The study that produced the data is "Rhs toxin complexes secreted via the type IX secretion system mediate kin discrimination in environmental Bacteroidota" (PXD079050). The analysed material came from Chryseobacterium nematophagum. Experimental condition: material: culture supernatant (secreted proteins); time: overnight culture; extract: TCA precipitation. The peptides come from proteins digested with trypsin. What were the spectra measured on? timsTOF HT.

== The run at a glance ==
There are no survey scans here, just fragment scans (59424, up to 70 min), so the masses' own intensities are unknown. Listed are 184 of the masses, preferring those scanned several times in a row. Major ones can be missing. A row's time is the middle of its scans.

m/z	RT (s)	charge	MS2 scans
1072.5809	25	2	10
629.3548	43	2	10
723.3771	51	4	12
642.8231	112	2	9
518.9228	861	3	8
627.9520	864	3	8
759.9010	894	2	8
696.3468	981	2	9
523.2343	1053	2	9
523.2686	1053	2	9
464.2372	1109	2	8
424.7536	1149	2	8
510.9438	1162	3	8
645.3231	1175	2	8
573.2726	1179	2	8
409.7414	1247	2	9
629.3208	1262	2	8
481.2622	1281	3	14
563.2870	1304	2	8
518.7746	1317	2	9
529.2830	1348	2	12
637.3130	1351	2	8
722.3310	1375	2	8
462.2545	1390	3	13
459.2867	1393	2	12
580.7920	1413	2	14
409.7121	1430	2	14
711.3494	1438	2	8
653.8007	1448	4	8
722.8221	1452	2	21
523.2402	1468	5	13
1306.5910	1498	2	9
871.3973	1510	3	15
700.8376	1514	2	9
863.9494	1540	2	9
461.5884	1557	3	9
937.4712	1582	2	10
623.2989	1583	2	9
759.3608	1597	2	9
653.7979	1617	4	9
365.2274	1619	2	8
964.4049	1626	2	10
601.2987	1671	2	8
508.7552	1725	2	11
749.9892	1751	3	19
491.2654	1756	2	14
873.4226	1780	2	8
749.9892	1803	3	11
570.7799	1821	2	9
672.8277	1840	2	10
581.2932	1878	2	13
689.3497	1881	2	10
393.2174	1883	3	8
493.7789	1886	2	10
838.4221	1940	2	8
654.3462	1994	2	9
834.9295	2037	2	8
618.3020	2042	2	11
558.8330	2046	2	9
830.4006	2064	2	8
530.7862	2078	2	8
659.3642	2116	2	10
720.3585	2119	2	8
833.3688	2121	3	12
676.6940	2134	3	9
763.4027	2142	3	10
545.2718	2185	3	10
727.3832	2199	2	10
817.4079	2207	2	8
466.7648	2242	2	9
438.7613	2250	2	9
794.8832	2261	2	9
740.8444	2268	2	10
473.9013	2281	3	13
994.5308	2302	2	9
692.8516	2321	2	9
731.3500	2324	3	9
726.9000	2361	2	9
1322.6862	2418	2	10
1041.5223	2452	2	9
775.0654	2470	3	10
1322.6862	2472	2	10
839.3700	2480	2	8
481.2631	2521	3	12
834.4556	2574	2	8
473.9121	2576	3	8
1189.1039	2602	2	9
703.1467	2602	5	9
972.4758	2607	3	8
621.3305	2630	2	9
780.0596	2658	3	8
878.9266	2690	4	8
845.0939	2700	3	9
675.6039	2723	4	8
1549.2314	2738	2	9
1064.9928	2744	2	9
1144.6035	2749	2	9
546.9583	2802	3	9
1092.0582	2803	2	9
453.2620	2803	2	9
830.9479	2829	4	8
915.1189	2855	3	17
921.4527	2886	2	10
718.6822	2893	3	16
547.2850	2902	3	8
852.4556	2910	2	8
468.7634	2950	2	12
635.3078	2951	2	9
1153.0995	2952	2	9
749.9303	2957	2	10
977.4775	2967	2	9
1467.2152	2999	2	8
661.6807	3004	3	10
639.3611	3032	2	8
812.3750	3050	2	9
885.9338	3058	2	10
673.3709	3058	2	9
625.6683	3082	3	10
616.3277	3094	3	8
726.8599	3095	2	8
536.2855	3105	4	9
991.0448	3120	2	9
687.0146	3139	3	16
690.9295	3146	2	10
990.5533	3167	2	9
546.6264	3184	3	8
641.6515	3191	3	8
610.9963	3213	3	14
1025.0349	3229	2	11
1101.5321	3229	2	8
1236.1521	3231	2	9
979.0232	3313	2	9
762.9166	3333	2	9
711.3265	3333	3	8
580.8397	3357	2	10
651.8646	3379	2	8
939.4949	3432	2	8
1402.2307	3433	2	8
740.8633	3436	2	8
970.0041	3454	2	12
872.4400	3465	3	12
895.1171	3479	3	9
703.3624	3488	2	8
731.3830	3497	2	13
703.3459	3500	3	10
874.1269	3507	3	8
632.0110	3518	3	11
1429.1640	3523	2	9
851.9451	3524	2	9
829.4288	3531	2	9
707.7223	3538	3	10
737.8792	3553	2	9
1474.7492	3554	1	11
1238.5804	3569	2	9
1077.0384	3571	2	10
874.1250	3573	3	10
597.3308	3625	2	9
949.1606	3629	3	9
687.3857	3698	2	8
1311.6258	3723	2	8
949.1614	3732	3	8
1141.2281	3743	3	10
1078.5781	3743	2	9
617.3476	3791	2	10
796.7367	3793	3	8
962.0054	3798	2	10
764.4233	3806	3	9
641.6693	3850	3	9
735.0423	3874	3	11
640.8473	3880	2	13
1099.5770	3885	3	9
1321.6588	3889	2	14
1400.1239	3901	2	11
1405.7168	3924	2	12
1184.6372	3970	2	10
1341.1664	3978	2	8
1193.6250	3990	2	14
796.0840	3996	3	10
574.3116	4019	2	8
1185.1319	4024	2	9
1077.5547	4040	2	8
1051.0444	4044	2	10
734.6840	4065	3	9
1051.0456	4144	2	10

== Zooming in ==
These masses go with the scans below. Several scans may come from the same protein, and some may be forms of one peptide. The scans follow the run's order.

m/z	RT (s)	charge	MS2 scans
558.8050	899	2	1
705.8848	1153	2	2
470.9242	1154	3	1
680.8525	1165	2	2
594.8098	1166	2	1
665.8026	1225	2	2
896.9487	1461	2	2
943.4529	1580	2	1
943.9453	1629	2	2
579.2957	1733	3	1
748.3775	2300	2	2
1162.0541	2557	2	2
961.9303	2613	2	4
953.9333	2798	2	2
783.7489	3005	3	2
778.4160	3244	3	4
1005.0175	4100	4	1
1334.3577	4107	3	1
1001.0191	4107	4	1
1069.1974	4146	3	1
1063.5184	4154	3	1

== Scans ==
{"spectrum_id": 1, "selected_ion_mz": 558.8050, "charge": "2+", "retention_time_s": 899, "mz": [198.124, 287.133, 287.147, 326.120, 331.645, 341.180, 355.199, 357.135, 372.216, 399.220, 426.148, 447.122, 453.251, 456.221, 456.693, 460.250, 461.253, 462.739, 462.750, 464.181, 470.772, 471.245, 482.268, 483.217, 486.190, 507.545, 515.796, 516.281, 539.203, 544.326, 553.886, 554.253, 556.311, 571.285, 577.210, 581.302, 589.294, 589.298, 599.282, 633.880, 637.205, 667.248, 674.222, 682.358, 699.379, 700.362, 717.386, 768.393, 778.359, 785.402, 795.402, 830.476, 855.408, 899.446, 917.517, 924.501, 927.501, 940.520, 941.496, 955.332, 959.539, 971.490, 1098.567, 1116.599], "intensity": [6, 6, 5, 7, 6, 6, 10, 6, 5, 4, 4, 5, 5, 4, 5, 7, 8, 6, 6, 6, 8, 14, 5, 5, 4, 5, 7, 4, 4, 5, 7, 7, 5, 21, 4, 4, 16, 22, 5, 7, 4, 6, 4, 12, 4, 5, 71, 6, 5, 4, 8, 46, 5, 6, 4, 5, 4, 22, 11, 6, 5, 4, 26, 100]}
Possible peptides:
1. SAQIKEGANAK: 0.99
Protein: Peptidylprolyl isomerase (D1632_14250, A0A3M7L9P6)
Peak assignments:
* 287.133 = b_3+
* 460.250 = y_5+
* 470.772 = y_9-H2O++
* 571.285 = y_6-H2O+
* 589.294 = y_6+
* 699.379 = y_7-H2O+
* 700.362 = y_7-NH3+
* 717.386 = y_7+
* 768.393 = b_8-NH3+
* 785.402 = b_8+
* 830.476 = y_8+
* 899.446 = b_9+
* 940.520 = y_9-H2O+
* 941.496 = y_9-NH3+
* 1116.599 = precursor+

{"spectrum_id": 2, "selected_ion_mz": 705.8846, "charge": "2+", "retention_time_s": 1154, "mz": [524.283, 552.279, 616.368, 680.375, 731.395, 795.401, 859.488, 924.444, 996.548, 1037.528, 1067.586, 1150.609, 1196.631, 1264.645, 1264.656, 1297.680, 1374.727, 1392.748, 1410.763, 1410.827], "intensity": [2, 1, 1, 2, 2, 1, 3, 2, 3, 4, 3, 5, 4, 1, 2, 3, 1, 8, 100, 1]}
Possible peptides:
1. LTEAHKDELINK: 0.99
Protein: Peptidylprolyl isomerase (D1632_14250, A0A3M7L9P6)
Peak assignments:
* 524.283 = a_5+
* 552.279 = b_5+
* 616.368 = y_5+
* 680.375 = b_6+
* 731.395 = y_6+
* 795.401 = b_7+
* 859.488 = y_7+
* 924.444 = b_8+
* 996.548 = y_8+
* 1037.528 = b_9+
* 1067.586 = y_9+
* 1150.609 = b_10+
* 1196.631 = y_10+
* 1264.656 = b_11+
* 1297.680 = y_11+
* 1410.763 = precursor+

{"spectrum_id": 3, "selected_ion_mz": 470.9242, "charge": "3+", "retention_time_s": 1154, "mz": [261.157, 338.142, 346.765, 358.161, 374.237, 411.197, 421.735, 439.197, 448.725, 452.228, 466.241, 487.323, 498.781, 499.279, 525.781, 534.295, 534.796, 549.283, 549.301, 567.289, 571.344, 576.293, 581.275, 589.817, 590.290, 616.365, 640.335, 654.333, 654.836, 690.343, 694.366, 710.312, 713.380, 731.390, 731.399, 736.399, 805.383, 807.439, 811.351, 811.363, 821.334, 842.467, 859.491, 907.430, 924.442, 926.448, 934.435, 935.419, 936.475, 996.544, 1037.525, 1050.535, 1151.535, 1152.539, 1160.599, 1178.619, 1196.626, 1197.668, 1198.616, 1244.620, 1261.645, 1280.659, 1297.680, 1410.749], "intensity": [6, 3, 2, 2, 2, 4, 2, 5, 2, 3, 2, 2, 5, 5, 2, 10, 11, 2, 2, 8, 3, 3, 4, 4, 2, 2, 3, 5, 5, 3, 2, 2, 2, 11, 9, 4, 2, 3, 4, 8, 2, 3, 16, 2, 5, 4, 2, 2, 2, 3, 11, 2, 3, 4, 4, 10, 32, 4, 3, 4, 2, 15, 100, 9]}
The same neutral mass as scan 2, at another charge and at about the same time. The peaks in common include scan 2's b_8+, b_9+, y_5+, y_6+, y_7+, y_8+, y_10+ and y_11+.
Possible peptides:
1. LTEAHKDELINK: 0.99
Protein: Peptidylprolyl isomerase (D1632_14250, A0A3M7L9P6)
Peak assignments:
* 261.157 = y_2+
* 358.161 = int. DEL
* 374.237 = y_3+
* 421.735 = y_7-NH3++
* 439.197 = int. TEAH
* 452.228 = int. AHKD
* 466.241 = int. EAHK
* 487.323 = y_4+
* 498.781 = y_8++
* 499.279 = y_8++ isotope
* 525.781 = y_9-NH3++
* 534.295 = y_9++
* 534.796 = y_9++ isotope
* 567.289 = b_10-NH3++
* 589.817 = y_10-H2O++
* 616.365 = y_5+
* 640.335 = y_11-H2O++
* 713.380 = y_6-H2O+
* 731.390 = y_6+
* 842.467 = y_7-NH3+
* 859.491 = y_7+
* 924.442 = b_8+
* 996.544 = y_8+
* 1037.525 = b_9+
* 1178.619 = y_10-H2O+
* 1196.626 = y_10+
* 1280.659 = y_11-NH3+
* 1297.680 = y_11+
* 1410.749 = precursor+

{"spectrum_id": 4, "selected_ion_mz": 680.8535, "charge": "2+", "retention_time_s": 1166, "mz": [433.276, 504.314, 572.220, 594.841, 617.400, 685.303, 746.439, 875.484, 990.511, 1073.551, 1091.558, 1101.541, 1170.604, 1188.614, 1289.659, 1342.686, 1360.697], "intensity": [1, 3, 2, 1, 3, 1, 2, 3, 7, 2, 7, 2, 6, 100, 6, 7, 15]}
Possible peptides:
1. ATPTDEEIATGKK: 0.99
Protein: Peptidylprolyl isomerase (D1632_14250, A0A3M7L9P6)
Peak assignments:
* 433.276 = y_4+
* 504.314 = y_5+
* 572.220 = int. PTDEE
* 617.400 = y_6+
* 685.303 = int. PTDEEI
* 746.439 = y_7+
* 875.484 = y_8+
* 990.511 = y_9+
* 1073.551 = y_10-H2O+
* 1091.558 = y_10+
* 1170.604 = y_11-H2O+
* 1188.614 = y_11+
* 1289.659 = y_12+
* 1360.697 = precursor+

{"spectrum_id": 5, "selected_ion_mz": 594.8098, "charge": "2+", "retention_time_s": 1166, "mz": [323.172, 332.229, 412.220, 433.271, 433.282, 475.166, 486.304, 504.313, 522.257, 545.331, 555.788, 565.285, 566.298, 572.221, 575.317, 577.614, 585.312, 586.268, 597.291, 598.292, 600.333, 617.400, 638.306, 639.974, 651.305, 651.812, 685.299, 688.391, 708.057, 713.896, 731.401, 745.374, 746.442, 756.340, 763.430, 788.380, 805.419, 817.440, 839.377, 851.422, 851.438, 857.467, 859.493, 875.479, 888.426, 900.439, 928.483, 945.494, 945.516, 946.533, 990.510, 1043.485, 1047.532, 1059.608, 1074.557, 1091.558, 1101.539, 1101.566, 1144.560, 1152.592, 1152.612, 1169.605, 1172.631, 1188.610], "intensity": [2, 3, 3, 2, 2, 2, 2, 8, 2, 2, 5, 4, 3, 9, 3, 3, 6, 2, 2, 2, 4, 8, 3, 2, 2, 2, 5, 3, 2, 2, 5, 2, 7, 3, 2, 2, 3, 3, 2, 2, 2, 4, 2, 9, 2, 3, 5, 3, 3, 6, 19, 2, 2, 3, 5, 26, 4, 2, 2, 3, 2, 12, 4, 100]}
Compared with scan 4, this peptide measures about 172.09 Da lighter. Recurring here: scan 4's y_4+, y_5+, y_6+, y_7+, y_8+, y_9+ and y_10+.
Possible peptides:
1. PTDEEIATGKK: 0.99
Protein: Peptidylprolyl isomerase (D1632_14250, A0A3M7L9P6)
Peak assignments:
* 332.229 = y_3+
* 433.282 = y_4+
* 475.166 = int. TDEE
* 486.304 = y_5-H2O+
* 504.313 = y_5+
* 572.221 = b_5+
* 617.400 = y_6+
* 685.299 = b_6+
* 746.442 = y_7+
* 756.340 = b_7+
* 839.377 = b_8-H2O+
* 857.467 = y_8-H2O+
* 875.479 = y_8+
* 990.510 = y_9+
* 1091.558 = y_10+
* 1188.610 = precursor+

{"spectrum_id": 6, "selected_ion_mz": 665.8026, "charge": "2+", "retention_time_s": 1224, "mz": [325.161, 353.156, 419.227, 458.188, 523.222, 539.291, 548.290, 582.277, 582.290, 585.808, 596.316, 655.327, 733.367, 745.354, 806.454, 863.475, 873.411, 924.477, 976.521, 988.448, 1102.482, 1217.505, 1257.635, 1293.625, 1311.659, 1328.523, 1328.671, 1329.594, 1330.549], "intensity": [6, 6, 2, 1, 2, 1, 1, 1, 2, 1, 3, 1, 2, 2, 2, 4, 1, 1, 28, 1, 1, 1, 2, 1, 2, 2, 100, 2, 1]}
Possible peptides:
1. IDNDQYYGQSK: 0.90
Protein: Peptidylprolyl isomerase (D1632_14250, A0A3M7L9P6)
Peak assignments:
* 419.227 = y_4+
* 458.188 = b_4+
* 582.290 = y_5+
* 745.354 = y_6+
* 873.411 = y_7+
* 988.448 = y_8+
* 1102.482 = y_9+
* 1217.505 = y_10+

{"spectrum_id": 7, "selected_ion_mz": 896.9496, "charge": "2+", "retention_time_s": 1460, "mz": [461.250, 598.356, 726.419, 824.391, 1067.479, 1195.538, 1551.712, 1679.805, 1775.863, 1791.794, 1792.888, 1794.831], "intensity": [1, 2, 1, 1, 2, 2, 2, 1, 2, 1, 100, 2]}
Possible peptides:
1. IKQDIQGGESFESQAR: 0.90
Protein: Peptidylprolyl isomerase (D1632_14250, A0A3M7L9P6)
Peak assignments:
* 461.250 = y_4+
* 598.356 = b_5+
* 726.419 = b_6+
* 824.391 = y_7+
* 1067.479 = y_10+
* 1195.538 = y_11+
* 1551.712 = y_14+
* 1679.805 = y_15+
* 1792.888 = precursor+

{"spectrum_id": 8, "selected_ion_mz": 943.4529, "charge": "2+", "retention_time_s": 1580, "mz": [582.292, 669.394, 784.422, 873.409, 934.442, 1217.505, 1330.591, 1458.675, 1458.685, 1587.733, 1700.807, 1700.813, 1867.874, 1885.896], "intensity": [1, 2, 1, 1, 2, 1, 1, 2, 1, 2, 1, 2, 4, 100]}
Relative to scan 6, this peptide measures about 555.30 Da heavier. Shared peaks include that scan's y_5+, y_7+ and y_10+.
Possible peptides:
1. NAIEKIDNDQYYGQSK: 0.90
Protein: Peptidylprolyl isomerase (D1632_14250, A0A3M7L9P6)
Peak assignments:
* 582.292 = y_5+
* 669.394 = b_6+
* 784.422 = b_7+
* 873.409 = y_7+
* 934.442 = precursor-H2O++
* 1217.505 = y_10+
* 1330.591 = y_11+
* 1458.685 = y_12+
* 1587.733 = y_13+
* 1700.813 = y_14+
* 1885.896 = precursor+

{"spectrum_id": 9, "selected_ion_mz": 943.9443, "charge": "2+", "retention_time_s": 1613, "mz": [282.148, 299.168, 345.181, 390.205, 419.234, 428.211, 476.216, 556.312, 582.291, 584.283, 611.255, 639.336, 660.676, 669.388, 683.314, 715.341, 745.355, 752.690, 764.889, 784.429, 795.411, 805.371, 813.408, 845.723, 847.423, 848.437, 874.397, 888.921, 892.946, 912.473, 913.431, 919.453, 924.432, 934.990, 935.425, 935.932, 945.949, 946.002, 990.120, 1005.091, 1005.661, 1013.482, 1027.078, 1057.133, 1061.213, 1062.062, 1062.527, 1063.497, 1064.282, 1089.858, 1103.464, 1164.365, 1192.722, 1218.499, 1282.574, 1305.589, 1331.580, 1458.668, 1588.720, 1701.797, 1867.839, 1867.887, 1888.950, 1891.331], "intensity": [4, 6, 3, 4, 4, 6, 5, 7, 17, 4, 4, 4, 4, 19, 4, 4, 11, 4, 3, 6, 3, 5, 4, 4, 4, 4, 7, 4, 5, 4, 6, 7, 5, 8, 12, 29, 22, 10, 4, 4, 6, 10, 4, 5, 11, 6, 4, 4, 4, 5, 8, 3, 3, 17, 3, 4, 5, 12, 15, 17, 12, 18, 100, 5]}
Against scan 8, the neutral mass is about 0.98 Da heavier. Shared peaks include scan 8's b_6+, b_7+ and y_5+. Shifted by that mass: that scan's y_7+ to 874.397, y_10+ to 1218.499, y_11+ to 1331.580, y_13+ to 1588.720, y_14+ to 1701.797.
Possible peptides:
1. NAIEKIDNDQ[+0.9840]YYGQSK: 0.99
Protein: Peptidylprolyl isomerase (D1632_14250, A0A3M7L9P6)
Peak assignments:
* 282.148 = b_3-NH3+
* 299.168 = b_3+
* 345.181 = y_3-NH3+
* 428.211 = b_4+
* 556.312 = b_5+
* 582.291 = y_5+
* 669.388 = b_6+
* 745.355 = y_6+
* 784.429 = b_7+
* 874.397 = y_7+
* 935.425 = precursor-NH3++
* 1013.482 = b_9+
* 1103.464 = y_9+
* 1218.499 = y_10+
* 1305.589 = b_11+
* 1331.580 = y_11+
* 1588.720 = y_13+
* 1701.797 = y_14+

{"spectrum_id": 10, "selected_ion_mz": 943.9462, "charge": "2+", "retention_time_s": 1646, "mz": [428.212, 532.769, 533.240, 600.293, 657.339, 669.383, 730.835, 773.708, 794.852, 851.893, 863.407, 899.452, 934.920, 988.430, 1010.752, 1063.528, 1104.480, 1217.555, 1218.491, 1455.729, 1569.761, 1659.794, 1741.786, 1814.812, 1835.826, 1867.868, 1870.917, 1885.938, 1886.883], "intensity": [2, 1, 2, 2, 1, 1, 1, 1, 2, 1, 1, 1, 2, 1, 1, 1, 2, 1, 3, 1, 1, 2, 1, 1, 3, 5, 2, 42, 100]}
Same precursor as scan 9. A modification may sit on another residue here, which would move the fragments between the two sites. The peaks in common include that scan's b_4+, b_6+ and y_10+.
Possible peptides:
1. NAIEKIDN[+0.9840]DQYYGQSK: 0.75
Protein: Peptidylprolyl isomerase (D1632_14250, A0A3M7L9P6), if the peptide is right
Peak assignments:
* 428.212 = b_4+
* 669.383 = b_6+
* 794.852 = y_13++
* 899.452 = b_8+
* 934.920 = precursor-H2O++
* 988.430 = y_8+
* 1218.491 = y_10+

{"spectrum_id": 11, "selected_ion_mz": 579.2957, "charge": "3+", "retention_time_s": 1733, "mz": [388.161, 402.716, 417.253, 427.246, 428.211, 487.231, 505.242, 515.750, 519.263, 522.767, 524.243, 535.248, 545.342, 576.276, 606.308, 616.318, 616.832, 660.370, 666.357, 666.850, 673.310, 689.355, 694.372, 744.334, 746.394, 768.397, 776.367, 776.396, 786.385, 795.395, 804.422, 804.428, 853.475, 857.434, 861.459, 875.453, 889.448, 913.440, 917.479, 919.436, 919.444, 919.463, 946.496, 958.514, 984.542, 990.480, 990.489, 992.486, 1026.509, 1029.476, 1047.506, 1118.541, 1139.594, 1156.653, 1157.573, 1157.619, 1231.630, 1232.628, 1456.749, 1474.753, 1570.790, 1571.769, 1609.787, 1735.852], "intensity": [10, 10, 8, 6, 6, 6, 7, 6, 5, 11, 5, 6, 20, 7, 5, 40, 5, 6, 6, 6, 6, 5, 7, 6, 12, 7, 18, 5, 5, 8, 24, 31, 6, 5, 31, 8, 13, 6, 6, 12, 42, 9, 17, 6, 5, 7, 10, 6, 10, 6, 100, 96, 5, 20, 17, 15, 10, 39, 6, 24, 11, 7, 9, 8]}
Possible peptides:
1. FNSGVIAGADGSDKIER: 0.99
Protein: Peptidylprolyl isomerase (D1632_14250, A0A3M7L9P6)
Peak assignments:
* 388.161 = b_4-H2O+
* 402.716 = y_7++
* 417.253 = y_3+
* 487.231 = b_5-H2O+
* 505.242 = b_5+
* 515.750 = y_10-NH3++
* 545.342 = y_4+
* 616.318 = y_12++
* 660.370 = y_5+
* 689.355 = b_7+
* 694.372 = y_14++
* 746.394 = b_8+
* 786.385 = y_16-NH3++
* 804.422 = y_7+
* 919.444 = y_8+
* 990.489 = y_9+
* 1047.506 = y_10+
* 1118.541 = y_11+
* 1231.630 = y_12+
* 1456.749 = y_15-H2O+
* 1474.753 = y_15+
* 1570.790 = y_16-H2O+
* 1571.769 = y_16-NH3+

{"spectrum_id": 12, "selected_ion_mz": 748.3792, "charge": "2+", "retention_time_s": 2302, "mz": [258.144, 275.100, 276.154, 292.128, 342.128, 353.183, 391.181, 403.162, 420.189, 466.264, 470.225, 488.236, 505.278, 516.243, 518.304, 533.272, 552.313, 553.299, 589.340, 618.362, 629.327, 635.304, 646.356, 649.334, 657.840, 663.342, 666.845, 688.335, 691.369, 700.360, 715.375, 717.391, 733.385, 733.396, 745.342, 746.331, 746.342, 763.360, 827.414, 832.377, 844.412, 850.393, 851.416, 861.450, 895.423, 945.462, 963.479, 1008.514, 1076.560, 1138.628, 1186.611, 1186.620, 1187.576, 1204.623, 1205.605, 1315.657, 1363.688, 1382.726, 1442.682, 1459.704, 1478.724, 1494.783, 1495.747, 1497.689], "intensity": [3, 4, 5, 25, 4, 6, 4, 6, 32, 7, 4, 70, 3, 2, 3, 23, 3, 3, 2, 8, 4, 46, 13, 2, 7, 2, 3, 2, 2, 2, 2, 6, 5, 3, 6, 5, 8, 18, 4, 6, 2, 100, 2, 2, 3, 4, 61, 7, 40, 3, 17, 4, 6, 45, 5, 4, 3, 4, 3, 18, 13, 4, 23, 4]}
Possible peptides:
1. YQQLLSQFPDEK: 0.99
Protein: Peptidylprolyl isomerase (D1632_14250, A0A3M7L9P6)
Peak assignments:
* 258.144 = y_2-H2O+
* 275.100 = b_2-NH3+
* 276.154 = y_2+
* 292.128 = b_2+
* 342.128 = int. PDE
* 391.181 = y_3+
* 403.162 = b_3-NH3+
* 420.189 = b_3+
* 470.225 = y_4-H2O+
* 488.236 = y_4+
* 505.278 = a_4+
* 516.243 = b_4-NH3+
* 533.272 = b_4+
* 618.362 = a_5+
* 629.327 = b_5-NH3+
* 635.304 = y_5+
* 646.356 = b_5+
* 657.840 = y_11-H2O++
* 666.845 = y_11++
* 715.375 = b_6-H2O+
* 733.385 = b_6+
* 746.331 = y_6-NH3+
* 763.360 = y_6+
* 832.377 = y_7-H2O+
* 844.412 = b_7-NH3+
* 850.393 = y_7+
* 861.450 = b_7+
* 945.462 = y_8-H2O+
* 963.479 = y_8+
* 1008.514 = b_8+
* 1076.560 = y_9+
* 1186.611 = y_10-H2O+
* 1204.623 = y_10+
* 1315.657 = y_11-NH3+
* 1495.747 = precursor+

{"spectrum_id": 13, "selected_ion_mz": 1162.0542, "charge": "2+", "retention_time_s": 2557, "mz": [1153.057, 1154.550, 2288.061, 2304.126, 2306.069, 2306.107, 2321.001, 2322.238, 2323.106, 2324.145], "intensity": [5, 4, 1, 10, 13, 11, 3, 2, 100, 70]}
Possible peptides:
1. QQGASNTDKC[+57.0215]EFLENLINNK: 0.60
Protein: Peptidylprolyl isomerase (D1632_14250, A0A3M7L9P6), if the peptide is right
Peak assignments:
* 1153.057 = precursor-H2O++
* 2323.106 = precursor+

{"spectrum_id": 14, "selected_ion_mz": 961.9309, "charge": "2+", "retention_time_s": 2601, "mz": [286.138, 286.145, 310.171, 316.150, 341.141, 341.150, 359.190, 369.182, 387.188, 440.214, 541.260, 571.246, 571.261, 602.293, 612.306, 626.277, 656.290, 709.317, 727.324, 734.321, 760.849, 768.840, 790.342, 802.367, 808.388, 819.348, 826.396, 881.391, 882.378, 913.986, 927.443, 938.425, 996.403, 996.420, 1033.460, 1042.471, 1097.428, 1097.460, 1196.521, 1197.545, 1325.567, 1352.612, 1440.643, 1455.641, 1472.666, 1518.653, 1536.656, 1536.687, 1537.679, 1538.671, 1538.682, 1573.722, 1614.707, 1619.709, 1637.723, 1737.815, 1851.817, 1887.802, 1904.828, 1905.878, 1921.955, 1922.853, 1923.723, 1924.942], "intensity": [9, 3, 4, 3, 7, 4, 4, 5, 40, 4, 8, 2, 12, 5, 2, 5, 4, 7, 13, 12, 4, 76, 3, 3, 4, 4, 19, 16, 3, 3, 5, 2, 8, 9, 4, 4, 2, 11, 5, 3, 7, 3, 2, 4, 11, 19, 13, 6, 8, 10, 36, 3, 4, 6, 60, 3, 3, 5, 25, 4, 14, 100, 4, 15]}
Possible peptides:
1. ADVTPNEVTDFYNM[+15.9949]YK: 0.99
Protein: Peptidylprolyl isomerase (D1632_14250, A0A3M7L9P6)
Peak assignments:
* 286.138 = b_3+
* 310.171 = y_2+
* 316.150 = int. DVT
* 359.190 = a_4+
* 369.182 = b_4-H2O+
* 387.188 = b_4+
* 440.214 = int. PNEV
* 541.260 = int. PNEVT
* 571.261 = y_4+
* 656.290 = int. PNEVTD
* 709.317 = b_7-H2O+
* 727.324 = b_7+
* 734.321 = y_5+
* 768.840 = y_12++
* 808.388 = b_8-H2O+
* 819.348 = y_13++
* 826.396 = b_8+
* 881.391 = y_6+
* 927.443 = b_9+
* 996.420 = y_7+
* 1033.460 = y_8-CH4SO+
* 1042.471 = b_10+
* 1097.460 = y_8+
* 1196.521 = y_9+
* 1325.567 = y_10+
* 1352.612 = b_12+
* 1472.666 = y_12-CH4SO+
* 1518.653 = y_12-H2O+
* 1536.656 = y_12+
* 1573.722 = y_13-CH4SO+
* 1619.709 = y_13-H2O+
* 1637.723 = y_13+
* 1851.817 = y_15+
* 1922.853 = precursor+

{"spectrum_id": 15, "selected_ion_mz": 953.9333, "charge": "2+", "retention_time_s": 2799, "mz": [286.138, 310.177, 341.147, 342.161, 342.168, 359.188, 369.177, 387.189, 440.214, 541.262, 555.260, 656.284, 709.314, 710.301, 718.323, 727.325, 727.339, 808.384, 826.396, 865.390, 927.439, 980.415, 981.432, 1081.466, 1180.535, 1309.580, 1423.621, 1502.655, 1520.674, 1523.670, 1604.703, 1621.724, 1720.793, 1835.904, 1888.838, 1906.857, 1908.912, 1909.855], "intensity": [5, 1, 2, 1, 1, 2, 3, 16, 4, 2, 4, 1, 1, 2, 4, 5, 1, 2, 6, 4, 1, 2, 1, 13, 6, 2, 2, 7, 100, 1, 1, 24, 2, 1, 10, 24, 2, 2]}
Relative to scan 14, the neutral mass is about 16.00 Da lighter. Shared peaks include scan 14's b_3+, b_4+, b_7+, b_8+, b_9+ and y_2+. Shifted by that mass: scan 14's y_4+ to 555.260, y_5+ to 718.323, y_6+ to 865.390, y_7+ to 980.415, y_8+ to 1081.466.
Possible peptides:
1. ADVTPNEVTDFYNMYK: 0.99
Protein: Peptidylprolyl isomerase (D1632_14250, A0A3M7L9P6)
Peak assignments:
* 286.138 = b_3+
* 310.177 = y_2+
* 341.147 = int. PNE
* 369.177 = b_4-H2O+
* 387.189 = b_4+
* 440.214 = int. PNEV
* 541.262 = int. PNEVT
* 555.260 = y_4+
* 709.314 = b_7-H2O+
* 710.301 = b_7-NH3+
* 718.323 = y_5+
* 727.325 = b_7+
* 808.384 = b_8-H2O+
* 826.396 = b_8+
* 865.390 = y_6+
* 927.439 = b_9+
* 980.415 = y_7+
* 1081.466 = y_8+
* 1180.535 = y_9+
* 1309.580 = y_10+
* 1423.621 = y_11+
* 1502.655 = y_12-H2O+
* 1520.674 = y_12+
* 1604.703 = y_13-NH3+
* 1621.724 = y_13+
* 1720.793 = y_14+
* 1906.857 = precursor+

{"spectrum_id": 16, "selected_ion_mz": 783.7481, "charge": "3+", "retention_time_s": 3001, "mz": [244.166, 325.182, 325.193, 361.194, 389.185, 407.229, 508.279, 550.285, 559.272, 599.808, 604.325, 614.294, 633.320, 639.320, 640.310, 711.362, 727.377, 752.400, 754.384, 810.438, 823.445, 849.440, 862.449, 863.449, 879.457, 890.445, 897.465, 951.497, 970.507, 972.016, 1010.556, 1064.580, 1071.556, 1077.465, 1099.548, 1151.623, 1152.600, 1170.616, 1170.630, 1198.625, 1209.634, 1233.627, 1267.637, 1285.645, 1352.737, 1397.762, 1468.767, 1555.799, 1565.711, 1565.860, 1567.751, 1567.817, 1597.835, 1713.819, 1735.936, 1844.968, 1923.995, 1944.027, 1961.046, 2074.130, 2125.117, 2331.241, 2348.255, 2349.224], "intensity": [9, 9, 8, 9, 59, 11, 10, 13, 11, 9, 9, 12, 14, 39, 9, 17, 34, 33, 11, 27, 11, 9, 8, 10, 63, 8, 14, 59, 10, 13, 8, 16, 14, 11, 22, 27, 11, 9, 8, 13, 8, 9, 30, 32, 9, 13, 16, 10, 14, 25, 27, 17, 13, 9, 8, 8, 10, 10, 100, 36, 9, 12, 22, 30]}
Possible peptides:
1. M[+15.9949]QLPQIKDEVSIAQIMTYPK: 0.99
Protein: Peptidylprolyl isomerase (D1632_14250, A0A3M7L9P6)
Peak assignments:
* 244.166 = y_2+
* 361.194 = a_3+
* 389.185 = b_3+
* 407.229 = y_3+
* 508.279 = y_4+
* 550.285 = b_9++
* 599.808 = b_10++
* 614.294 = b_5+
* 639.320 = y_5+
* 727.377 = b_6+
* 752.400 = y_6+
* 862.449 = y_7-H2O+
* 863.449 = y_7-NH3+
* 951.497 = y_8+
* 970.507 = b_8+
* 972.016 = b_17++
* 1064.580 = y_9+
* 1071.556 = a_9+
* 1099.548 = b_9+
* 1151.623 = y_10+
* 1170.616 = a_10+
* 1198.625 = b_10+
* 1267.637 = b_11-H2O+
* 1285.645 = b_11+
* 1597.835 = b_14+
* 1735.936 = y_15+
* 1944.027 = y_17-NH3+
* 1961.046 = y_17+
* 2074.130 = y_18+
* 2349.224 = precursor+

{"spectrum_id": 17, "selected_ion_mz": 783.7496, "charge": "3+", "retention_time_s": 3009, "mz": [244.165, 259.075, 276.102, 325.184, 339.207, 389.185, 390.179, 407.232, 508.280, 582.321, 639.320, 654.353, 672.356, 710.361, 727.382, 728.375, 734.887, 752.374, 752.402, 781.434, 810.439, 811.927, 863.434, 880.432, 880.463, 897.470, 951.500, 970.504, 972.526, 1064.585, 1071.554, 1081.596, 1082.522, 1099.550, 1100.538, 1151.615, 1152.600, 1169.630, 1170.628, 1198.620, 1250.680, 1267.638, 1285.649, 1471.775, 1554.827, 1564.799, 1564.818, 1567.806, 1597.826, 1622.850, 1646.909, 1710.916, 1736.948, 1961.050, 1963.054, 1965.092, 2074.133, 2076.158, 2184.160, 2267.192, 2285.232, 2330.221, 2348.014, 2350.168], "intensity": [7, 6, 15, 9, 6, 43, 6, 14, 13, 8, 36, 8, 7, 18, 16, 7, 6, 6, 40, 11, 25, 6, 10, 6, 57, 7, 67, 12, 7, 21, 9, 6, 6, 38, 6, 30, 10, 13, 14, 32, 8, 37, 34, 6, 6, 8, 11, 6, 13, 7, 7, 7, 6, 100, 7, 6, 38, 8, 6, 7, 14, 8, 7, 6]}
Same precursor as scan 16 and at about the same time. The peaks in common include scan 16's y_4+, y_5+, y_6+, y_8+, y_9+, y_10+, y_17+ and y_18+.
Possible peptides:
1. M[+15.9949]QLPQIKDEVSIAQIMTYPK: 0.99
Protein: Peptidylprolyl isomerase (D1632_14250, A0A3M7L9P6)
Peak assignments:
* 244.165 = y_2+
* 259.075 = b_2-NH3+
* 276.102 = b_2+
* 339.207 = int. QLP
* 389.185 = b_3+
* 407.232 = y_3+
* 508.280 = y_4+
* 639.320 = y_5+
* 654.353 = y_17+++
* 710.361 = b_6-NH3+
* 727.382 = b_6+
* 752.402 = y_6+
* 811.927 = y_14++
* 863.434 = y_7-NH3+
* 880.463 = y_7+
* 951.500 = y_8+
* 970.504 = b_8+
* 1064.585 = y_9+
* 1071.554 = a_9+
* 1082.522 = b_9-NH3+
* 1099.550 = b_9+
* 1151.615 = y_10+
* 1170.628 = a_10+
* 1198.620 = b_10+
* 1250.680 = y_11+
* 1267.638 = b_11-H2O+
* 1285.649 = b_11+
* 1597.826 = b_14+
* 1622.850 = y_14+
* 1646.909 = b_15-CH4SO+
* 1710.916 = b_15+
* 1961.050 = y_17+
* 2074.133 = y_18+

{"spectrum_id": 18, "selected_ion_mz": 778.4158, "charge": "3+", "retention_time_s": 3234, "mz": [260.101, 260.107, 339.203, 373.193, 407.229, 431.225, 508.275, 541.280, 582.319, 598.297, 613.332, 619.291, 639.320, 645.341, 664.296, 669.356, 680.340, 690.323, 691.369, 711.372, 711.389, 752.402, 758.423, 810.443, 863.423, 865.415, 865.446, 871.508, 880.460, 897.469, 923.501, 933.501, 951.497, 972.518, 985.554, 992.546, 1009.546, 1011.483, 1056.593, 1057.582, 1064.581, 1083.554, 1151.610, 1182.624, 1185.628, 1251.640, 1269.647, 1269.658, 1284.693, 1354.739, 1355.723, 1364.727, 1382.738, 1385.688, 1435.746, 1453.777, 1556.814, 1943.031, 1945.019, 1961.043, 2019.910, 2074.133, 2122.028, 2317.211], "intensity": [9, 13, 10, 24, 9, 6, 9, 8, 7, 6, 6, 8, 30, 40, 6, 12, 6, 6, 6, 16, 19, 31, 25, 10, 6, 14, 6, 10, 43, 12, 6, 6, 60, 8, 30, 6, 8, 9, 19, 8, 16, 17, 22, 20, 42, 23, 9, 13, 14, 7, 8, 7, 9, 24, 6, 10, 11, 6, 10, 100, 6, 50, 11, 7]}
Relative to scan 16, this peptide measures about 16.00 Da lighter. Recurring here: scan 16's y_4+, y_5+, y_6+, y_8+, y_9+, y_10+, y_17+ and y_18+. Shifted by that mass: scan 16's b_3+ to 373.193, b_5+ to 598.297, b_6+ to 711.389, b_9+ to 1083.554, b_10+ to 1182.624.
Possible peptides:
1. MQLPQIKDEVSIAQIMTYPK: 0.99
Protein: Peptidylprolyl isomerase (D1632_14250, A0A3M7L9P6)
Peak assignments:
* 260.107 = b_2+
* 339.203 = int. QLP
* 373.193 = b_3+
* 407.229 = y_3+
* 508.275 = y_4+
* 598.297 = b_5+
* 639.320 = y_5+
* 711.372 = int. PQIKDE
* 711.389 = b_6+
* 752.402 = y_6+
* 863.423 = y_7-NH3+
* 880.460 = y_7+
* 923.501 = y_16-H2O++
* 933.501 = y_8-H2O+
* 951.497 = y_8+
* 972.518 = y_17-NH3++
* 1064.581 = y_9+
* 1083.554 = b_9+
* 1151.610 = y_10+
* 1182.624 = b_10+
* 1251.640 = b_11-H2O+
* 1269.647 = b_11+
* 1354.739 = a_12+
* 1364.727 = b_12-H2O+
* 1382.738 = b_12+
* 1435.746 = b_13-H2O+
* 1453.777 = b_13+
* 1943.031 = y_17-H2O+
* 1961.043 = y_17+
* 2074.133 = y_18+

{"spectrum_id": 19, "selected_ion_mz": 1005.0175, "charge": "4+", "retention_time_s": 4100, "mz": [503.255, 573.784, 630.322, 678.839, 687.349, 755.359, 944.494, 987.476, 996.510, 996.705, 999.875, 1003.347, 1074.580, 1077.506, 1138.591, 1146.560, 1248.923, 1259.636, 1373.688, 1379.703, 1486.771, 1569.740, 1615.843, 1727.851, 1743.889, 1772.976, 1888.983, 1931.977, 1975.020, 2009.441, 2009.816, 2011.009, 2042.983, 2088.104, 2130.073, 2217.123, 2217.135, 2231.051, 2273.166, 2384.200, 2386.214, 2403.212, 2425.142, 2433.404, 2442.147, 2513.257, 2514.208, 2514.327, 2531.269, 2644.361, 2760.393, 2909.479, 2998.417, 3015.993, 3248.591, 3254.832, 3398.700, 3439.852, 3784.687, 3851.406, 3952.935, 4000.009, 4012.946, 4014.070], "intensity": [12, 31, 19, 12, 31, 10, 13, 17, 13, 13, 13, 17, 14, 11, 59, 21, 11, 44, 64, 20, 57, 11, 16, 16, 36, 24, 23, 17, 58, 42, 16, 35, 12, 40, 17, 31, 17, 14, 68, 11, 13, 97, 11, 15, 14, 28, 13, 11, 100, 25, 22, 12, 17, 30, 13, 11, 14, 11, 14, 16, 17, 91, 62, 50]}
Possible peptides:
1. GQM[+15.9949]VKPFEAAALNLQEGEISDPIESEFGYHIIQLVK: 0.90
Protein: Peptidylprolyl isomerase (D1632_14250, A0A3M7L9P6)
Peak assignments:
* 573.784 = b_11++
* 630.322 = b_12++
* 678.839 = b_13-NH3++
* 687.349 = b_13++
* 944.494 = y_16++
* 987.476 = b_9-NH3+
* 1146.560 = b_11+
* 1259.636 = b_12+
* 1373.688 = b_13+
* 1379.703 = y_24++
* 1486.771 = b_14+
* 1743.889 = b_16+
* 1772.976 = y_15+
* 1975.020 = y_17+
* 2088.104 = y_18+
* 2130.073 = b_20+
* 2217.135 = y_19+
* 2386.214 = y_21-NH3+
* 2403.212 = y_21+
* 2513.257 = y_22-H2O+
* 2514.208 = y_22-NH3+
* 2531.269 = y_22+
* 2644.361 = y_23+

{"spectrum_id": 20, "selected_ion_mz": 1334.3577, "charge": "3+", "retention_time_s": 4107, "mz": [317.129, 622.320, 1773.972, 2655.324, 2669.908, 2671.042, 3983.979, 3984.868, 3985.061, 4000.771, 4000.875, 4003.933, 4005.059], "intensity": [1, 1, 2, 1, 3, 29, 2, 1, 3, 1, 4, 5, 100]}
Possible peptides:
1. GQMVKPFEAAALNLQEGEISDPIESEFGYHIIQLVK: 0.60
Protein: Peptidylprolyl isomerase (D1632_14250, A0A3M7L9P6), if the peptide is right
Peak assignments:
* 317.129 = b_3+
* 622.320 = b_12++
* 2655.324 = b_25+

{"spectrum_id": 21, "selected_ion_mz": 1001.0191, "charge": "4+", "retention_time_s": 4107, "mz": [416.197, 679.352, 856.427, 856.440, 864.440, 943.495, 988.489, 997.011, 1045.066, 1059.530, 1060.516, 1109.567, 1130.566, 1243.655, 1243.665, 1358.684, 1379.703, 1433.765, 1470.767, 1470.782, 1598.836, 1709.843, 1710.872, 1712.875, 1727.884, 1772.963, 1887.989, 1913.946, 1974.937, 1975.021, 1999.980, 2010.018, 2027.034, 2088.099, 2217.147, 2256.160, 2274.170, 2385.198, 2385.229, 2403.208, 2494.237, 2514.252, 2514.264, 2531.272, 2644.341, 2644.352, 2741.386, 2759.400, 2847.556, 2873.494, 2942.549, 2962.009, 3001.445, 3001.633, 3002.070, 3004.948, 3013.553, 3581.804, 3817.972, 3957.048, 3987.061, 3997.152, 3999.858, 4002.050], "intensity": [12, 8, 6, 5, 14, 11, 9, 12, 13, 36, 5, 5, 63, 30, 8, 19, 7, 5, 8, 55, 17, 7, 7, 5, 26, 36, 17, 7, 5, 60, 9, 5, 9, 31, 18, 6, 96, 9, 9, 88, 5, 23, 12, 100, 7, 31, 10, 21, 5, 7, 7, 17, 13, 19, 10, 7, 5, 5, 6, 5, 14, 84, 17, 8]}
Compared with scan 19, the neutral mass is about 15.99 Da lighter. Recurring here: scan 19's y_15+, y_17+, y_18+, y_19+, y_21+, y_22+, y_23+ and y_24++. Shifted by that mass, divided by the ion's charge: scan 19's b_11+ to 1130.566, b_12+ to 1243.655, b_13++ to 679.352, b_14+ to 1470.782, b_16+ to 1727.884.
Possible peptides:
1. GQMVKPFEAAALNLQEGEISDPIESEFGYHIIQLVK: 0.90
Protein: Peptidylprolyl isomerase (D1632_14250, A0A3M7L9P6)
Peak assignments:
* 416.197 = b_4+
* 679.352 = b_13++
* 864.440 = b_16++
* 988.489 = b_9+
* 1059.530 = b_10+
* 1130.566 = b_11+
* 1243.655 = b_12+
* 1379.703 = y_24++
* 1470.782 = b_14+
* 1598.836 = b_15+
* 1727.884 = b_16+
* 1772.963 = y_15+
* 1887.989 = y_16+
* 1913.946 = b_18+
* 1975.021 = y_17+
* 2010.018 = b_19-NH3+
* 2027.034 = b_19+
* 2088.099 = y_18+
* 2217.147 = y_19+
* 2256.160 = y_20-H2O+
* 2274.170 = y_20+
* 2385.198 = y_21-H2O+
* 2403.208 = y_21+
* 2514.252 = y_22-NH3+
* 2531.272 = y_22+
* 2644.352 = y_23+
* 2741.386 = y_24-NH3+
* 3013.553 = y_27+

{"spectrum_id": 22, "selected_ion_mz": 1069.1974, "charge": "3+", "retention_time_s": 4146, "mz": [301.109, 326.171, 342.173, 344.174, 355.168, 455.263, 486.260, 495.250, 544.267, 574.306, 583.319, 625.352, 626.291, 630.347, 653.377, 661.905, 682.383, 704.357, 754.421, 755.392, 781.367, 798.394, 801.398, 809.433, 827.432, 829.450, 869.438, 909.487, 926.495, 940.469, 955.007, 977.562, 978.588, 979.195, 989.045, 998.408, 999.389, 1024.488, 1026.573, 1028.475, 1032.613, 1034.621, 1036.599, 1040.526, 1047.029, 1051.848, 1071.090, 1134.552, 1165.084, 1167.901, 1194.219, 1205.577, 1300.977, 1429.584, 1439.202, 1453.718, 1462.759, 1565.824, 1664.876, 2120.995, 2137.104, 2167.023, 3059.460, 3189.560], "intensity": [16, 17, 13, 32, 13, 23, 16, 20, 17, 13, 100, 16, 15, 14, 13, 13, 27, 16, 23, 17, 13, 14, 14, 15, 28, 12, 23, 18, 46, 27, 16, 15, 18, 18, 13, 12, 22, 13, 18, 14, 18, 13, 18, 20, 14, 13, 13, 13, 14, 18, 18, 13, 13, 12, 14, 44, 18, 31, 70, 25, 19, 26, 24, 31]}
Possible peptides:
1. QGDLVDGIAAVIGNEIVLESDVDEQMNYAK: 0.90
Protein: Peptidylprolyl isomerase (D1632_14250, A0A3M7L9P6)
Peak assignments:
* 301.109 = b_3+
* 495.250 = y_4+
* 626.291 = y_5+
* 781.367 = b_8-NH3+
* 798.394 = b_8+
* 869.438 = b_9+
* 940.469 = b_10+
* 998.408 = y_8+
* 1565.824 = b_16+
* 1664.876 = b_17+
* 2167.023 = y_19+
* 3059.460 = b_29+

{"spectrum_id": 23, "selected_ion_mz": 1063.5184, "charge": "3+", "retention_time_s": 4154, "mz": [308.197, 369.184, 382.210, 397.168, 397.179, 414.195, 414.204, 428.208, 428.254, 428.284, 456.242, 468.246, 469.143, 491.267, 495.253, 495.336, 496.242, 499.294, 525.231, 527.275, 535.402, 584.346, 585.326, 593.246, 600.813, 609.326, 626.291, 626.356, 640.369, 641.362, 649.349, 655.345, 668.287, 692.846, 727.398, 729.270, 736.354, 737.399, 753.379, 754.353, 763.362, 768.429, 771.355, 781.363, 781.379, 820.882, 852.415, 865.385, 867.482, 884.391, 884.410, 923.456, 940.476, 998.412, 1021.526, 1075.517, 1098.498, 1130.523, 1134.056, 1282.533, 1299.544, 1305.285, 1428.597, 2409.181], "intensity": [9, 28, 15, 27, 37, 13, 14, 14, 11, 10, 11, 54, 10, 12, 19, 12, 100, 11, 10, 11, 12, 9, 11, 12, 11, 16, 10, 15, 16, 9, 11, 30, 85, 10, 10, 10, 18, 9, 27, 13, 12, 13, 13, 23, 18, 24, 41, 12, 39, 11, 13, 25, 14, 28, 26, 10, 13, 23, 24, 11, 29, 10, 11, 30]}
Compared with scan 22, this peptide measures about 17.04 Da lighter. The peaks in common include scan 22's y_4+, y_5+ and y_8+. Shifted by that mass: scan 22's b_9+ to 852.415.
Possible peptides:
1. [-17.0265]-QGDLVDGIAAVIGNEIVLESDVDEQMNYAK: 0.90
Protein: Peptidylprolyl isomerase (D1632_14250, A0A3M7L9P6)
Peak assignments:
* 397.168 = b_4+
* 414.195 = int. IGNE
* 456.242 = int. NEIV
* 468.246 = a_5+
* 495.253 = y_4+
* 496.242 = b_5+
* 593.246 = b_6-H2O+
* 626.291 = y_5+
* 668.287 = b_7+
* 753.379 = a_8+
* 754.353 = y_6+
* 763.362 = b_8-H2O+
* 771.355 = y_13++
* 781.379 = b_8+
* 820.882 = y_14++
* 852.415 = b_9+
* 865.385 = y_7-H2O+
* 923.456 = b_10+
* 998.412 = y_8+
* 1075.517 = y_19-NH3++
* 1282.533 = y_11-NH3+
* 1299.544 = y_11+
* 1428.597 = y_12+

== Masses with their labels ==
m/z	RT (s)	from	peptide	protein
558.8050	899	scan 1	SAQIKEGANAK	Peptidylprolyl isomerase (A0A3M7L9P6)
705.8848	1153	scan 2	LTEAHKDELINK	Peptidylprolyl isomerase (A0A3M7L9P6)
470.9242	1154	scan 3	LTEAHKDELINK	Peptidylprolyl isomerase (A0A3M7L9P6)
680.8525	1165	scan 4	ATPTDEEIATGKK	Peptidylprolyl isomerase (A0A3M7L9P6)
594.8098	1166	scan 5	PTDEEIATGKK	Peptidylprolyl isomerase (A0A3M7L9P6)
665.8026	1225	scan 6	IDNDQYYGQSK	Peptidylprolyl isomerase (A0A3M7L9P6)
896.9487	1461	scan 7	IKQDIQGGESFESQAR	Peptidylprolyl isomerase (A0A3M7L9P6)
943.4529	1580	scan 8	NAIEKIDNDQYYGQSK	Peptidylprolyl isomerase (A0A3M7L9P6)
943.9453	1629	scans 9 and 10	NAIEKIDNDQ[+0.9840]YYGQSK	Peptidylprolyl isomerase (A0A3M7L9P6)
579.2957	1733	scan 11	FNSGVIAGADGSDKIER	Peptidylprolyl isomerase (A0A3M7L9P6)
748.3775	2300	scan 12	YQQLLSQFPDEK	Peptidylprolyl isomerase (A0A3M7L9P6)
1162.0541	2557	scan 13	QQGASNTDKC[+57.0215]EFLENLINNK (uncertain)	Peptidylprolyl isomerase (A0A3M7L9P6), if the peptide is right
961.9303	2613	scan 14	ADVTPNEVTDFYNM[+15.9949]YK	Peptidylprolyl isomerase (A0A3M7L9P6)
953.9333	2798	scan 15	ADVTPNEVTDFYNMYK	Peptidylprolyl isomerase (A0A3M7L9P6)
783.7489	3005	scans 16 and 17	M[+15.9949]QLPQIKDEVSIAQIMTYPK	Peptidylprolyl isomerase (A0A3M7L9P6)
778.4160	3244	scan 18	MQLPQIKDEVSIAQIMTYPK	Peptidylprolyl isomerase (A0A3M7L9P6)
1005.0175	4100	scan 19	GQM[+15.9949]VKPFEAAALNLQEGEISDPIESEFGYHIIQLVK	Peptidylprolyl isomerase (A0A3M7L9P6)
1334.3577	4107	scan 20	GQMVKPFEAAALNLQEGEISDPIESEFGYHIIQLVK (uncertain)	Peptidylprolyl isomerase (A0A3M7L9P6), if the peptide is right
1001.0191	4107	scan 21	GQMVKPFEAAALNLQEGEISDPIESEFGYHIIQLVK	Peptidylprolyl isomerase (A0A3M7L9P6)
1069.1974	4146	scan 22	QGDLVDGIAAVIGNEIVLESDVDEQMNYAK	Peptidylprolyl isomerase (A0A3M7L9P6)
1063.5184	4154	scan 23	[-17.0265]-QGDLVDGIAAVIGNEIVLESDVDEQMNYAK	Peptidylprolyl isomerase (A0A3M7L9P6)

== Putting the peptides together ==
- Scans 1, 2, 3, 4, 5, 6, 7, 8, 9, 11, 12, 14, 15, 16, 17, 18, 19, 21, 22 and 23: 13 peptides of Peptidylprolyl isomerase (D1632_14250, A0A3M7L9P6). These scans cover residues 29-58, 94-116, 132-147, 155-202, 206-221, 242-277, 292-304 and 335-351 of its 455 residues. Scans 10, 13 and 20 may belong here too.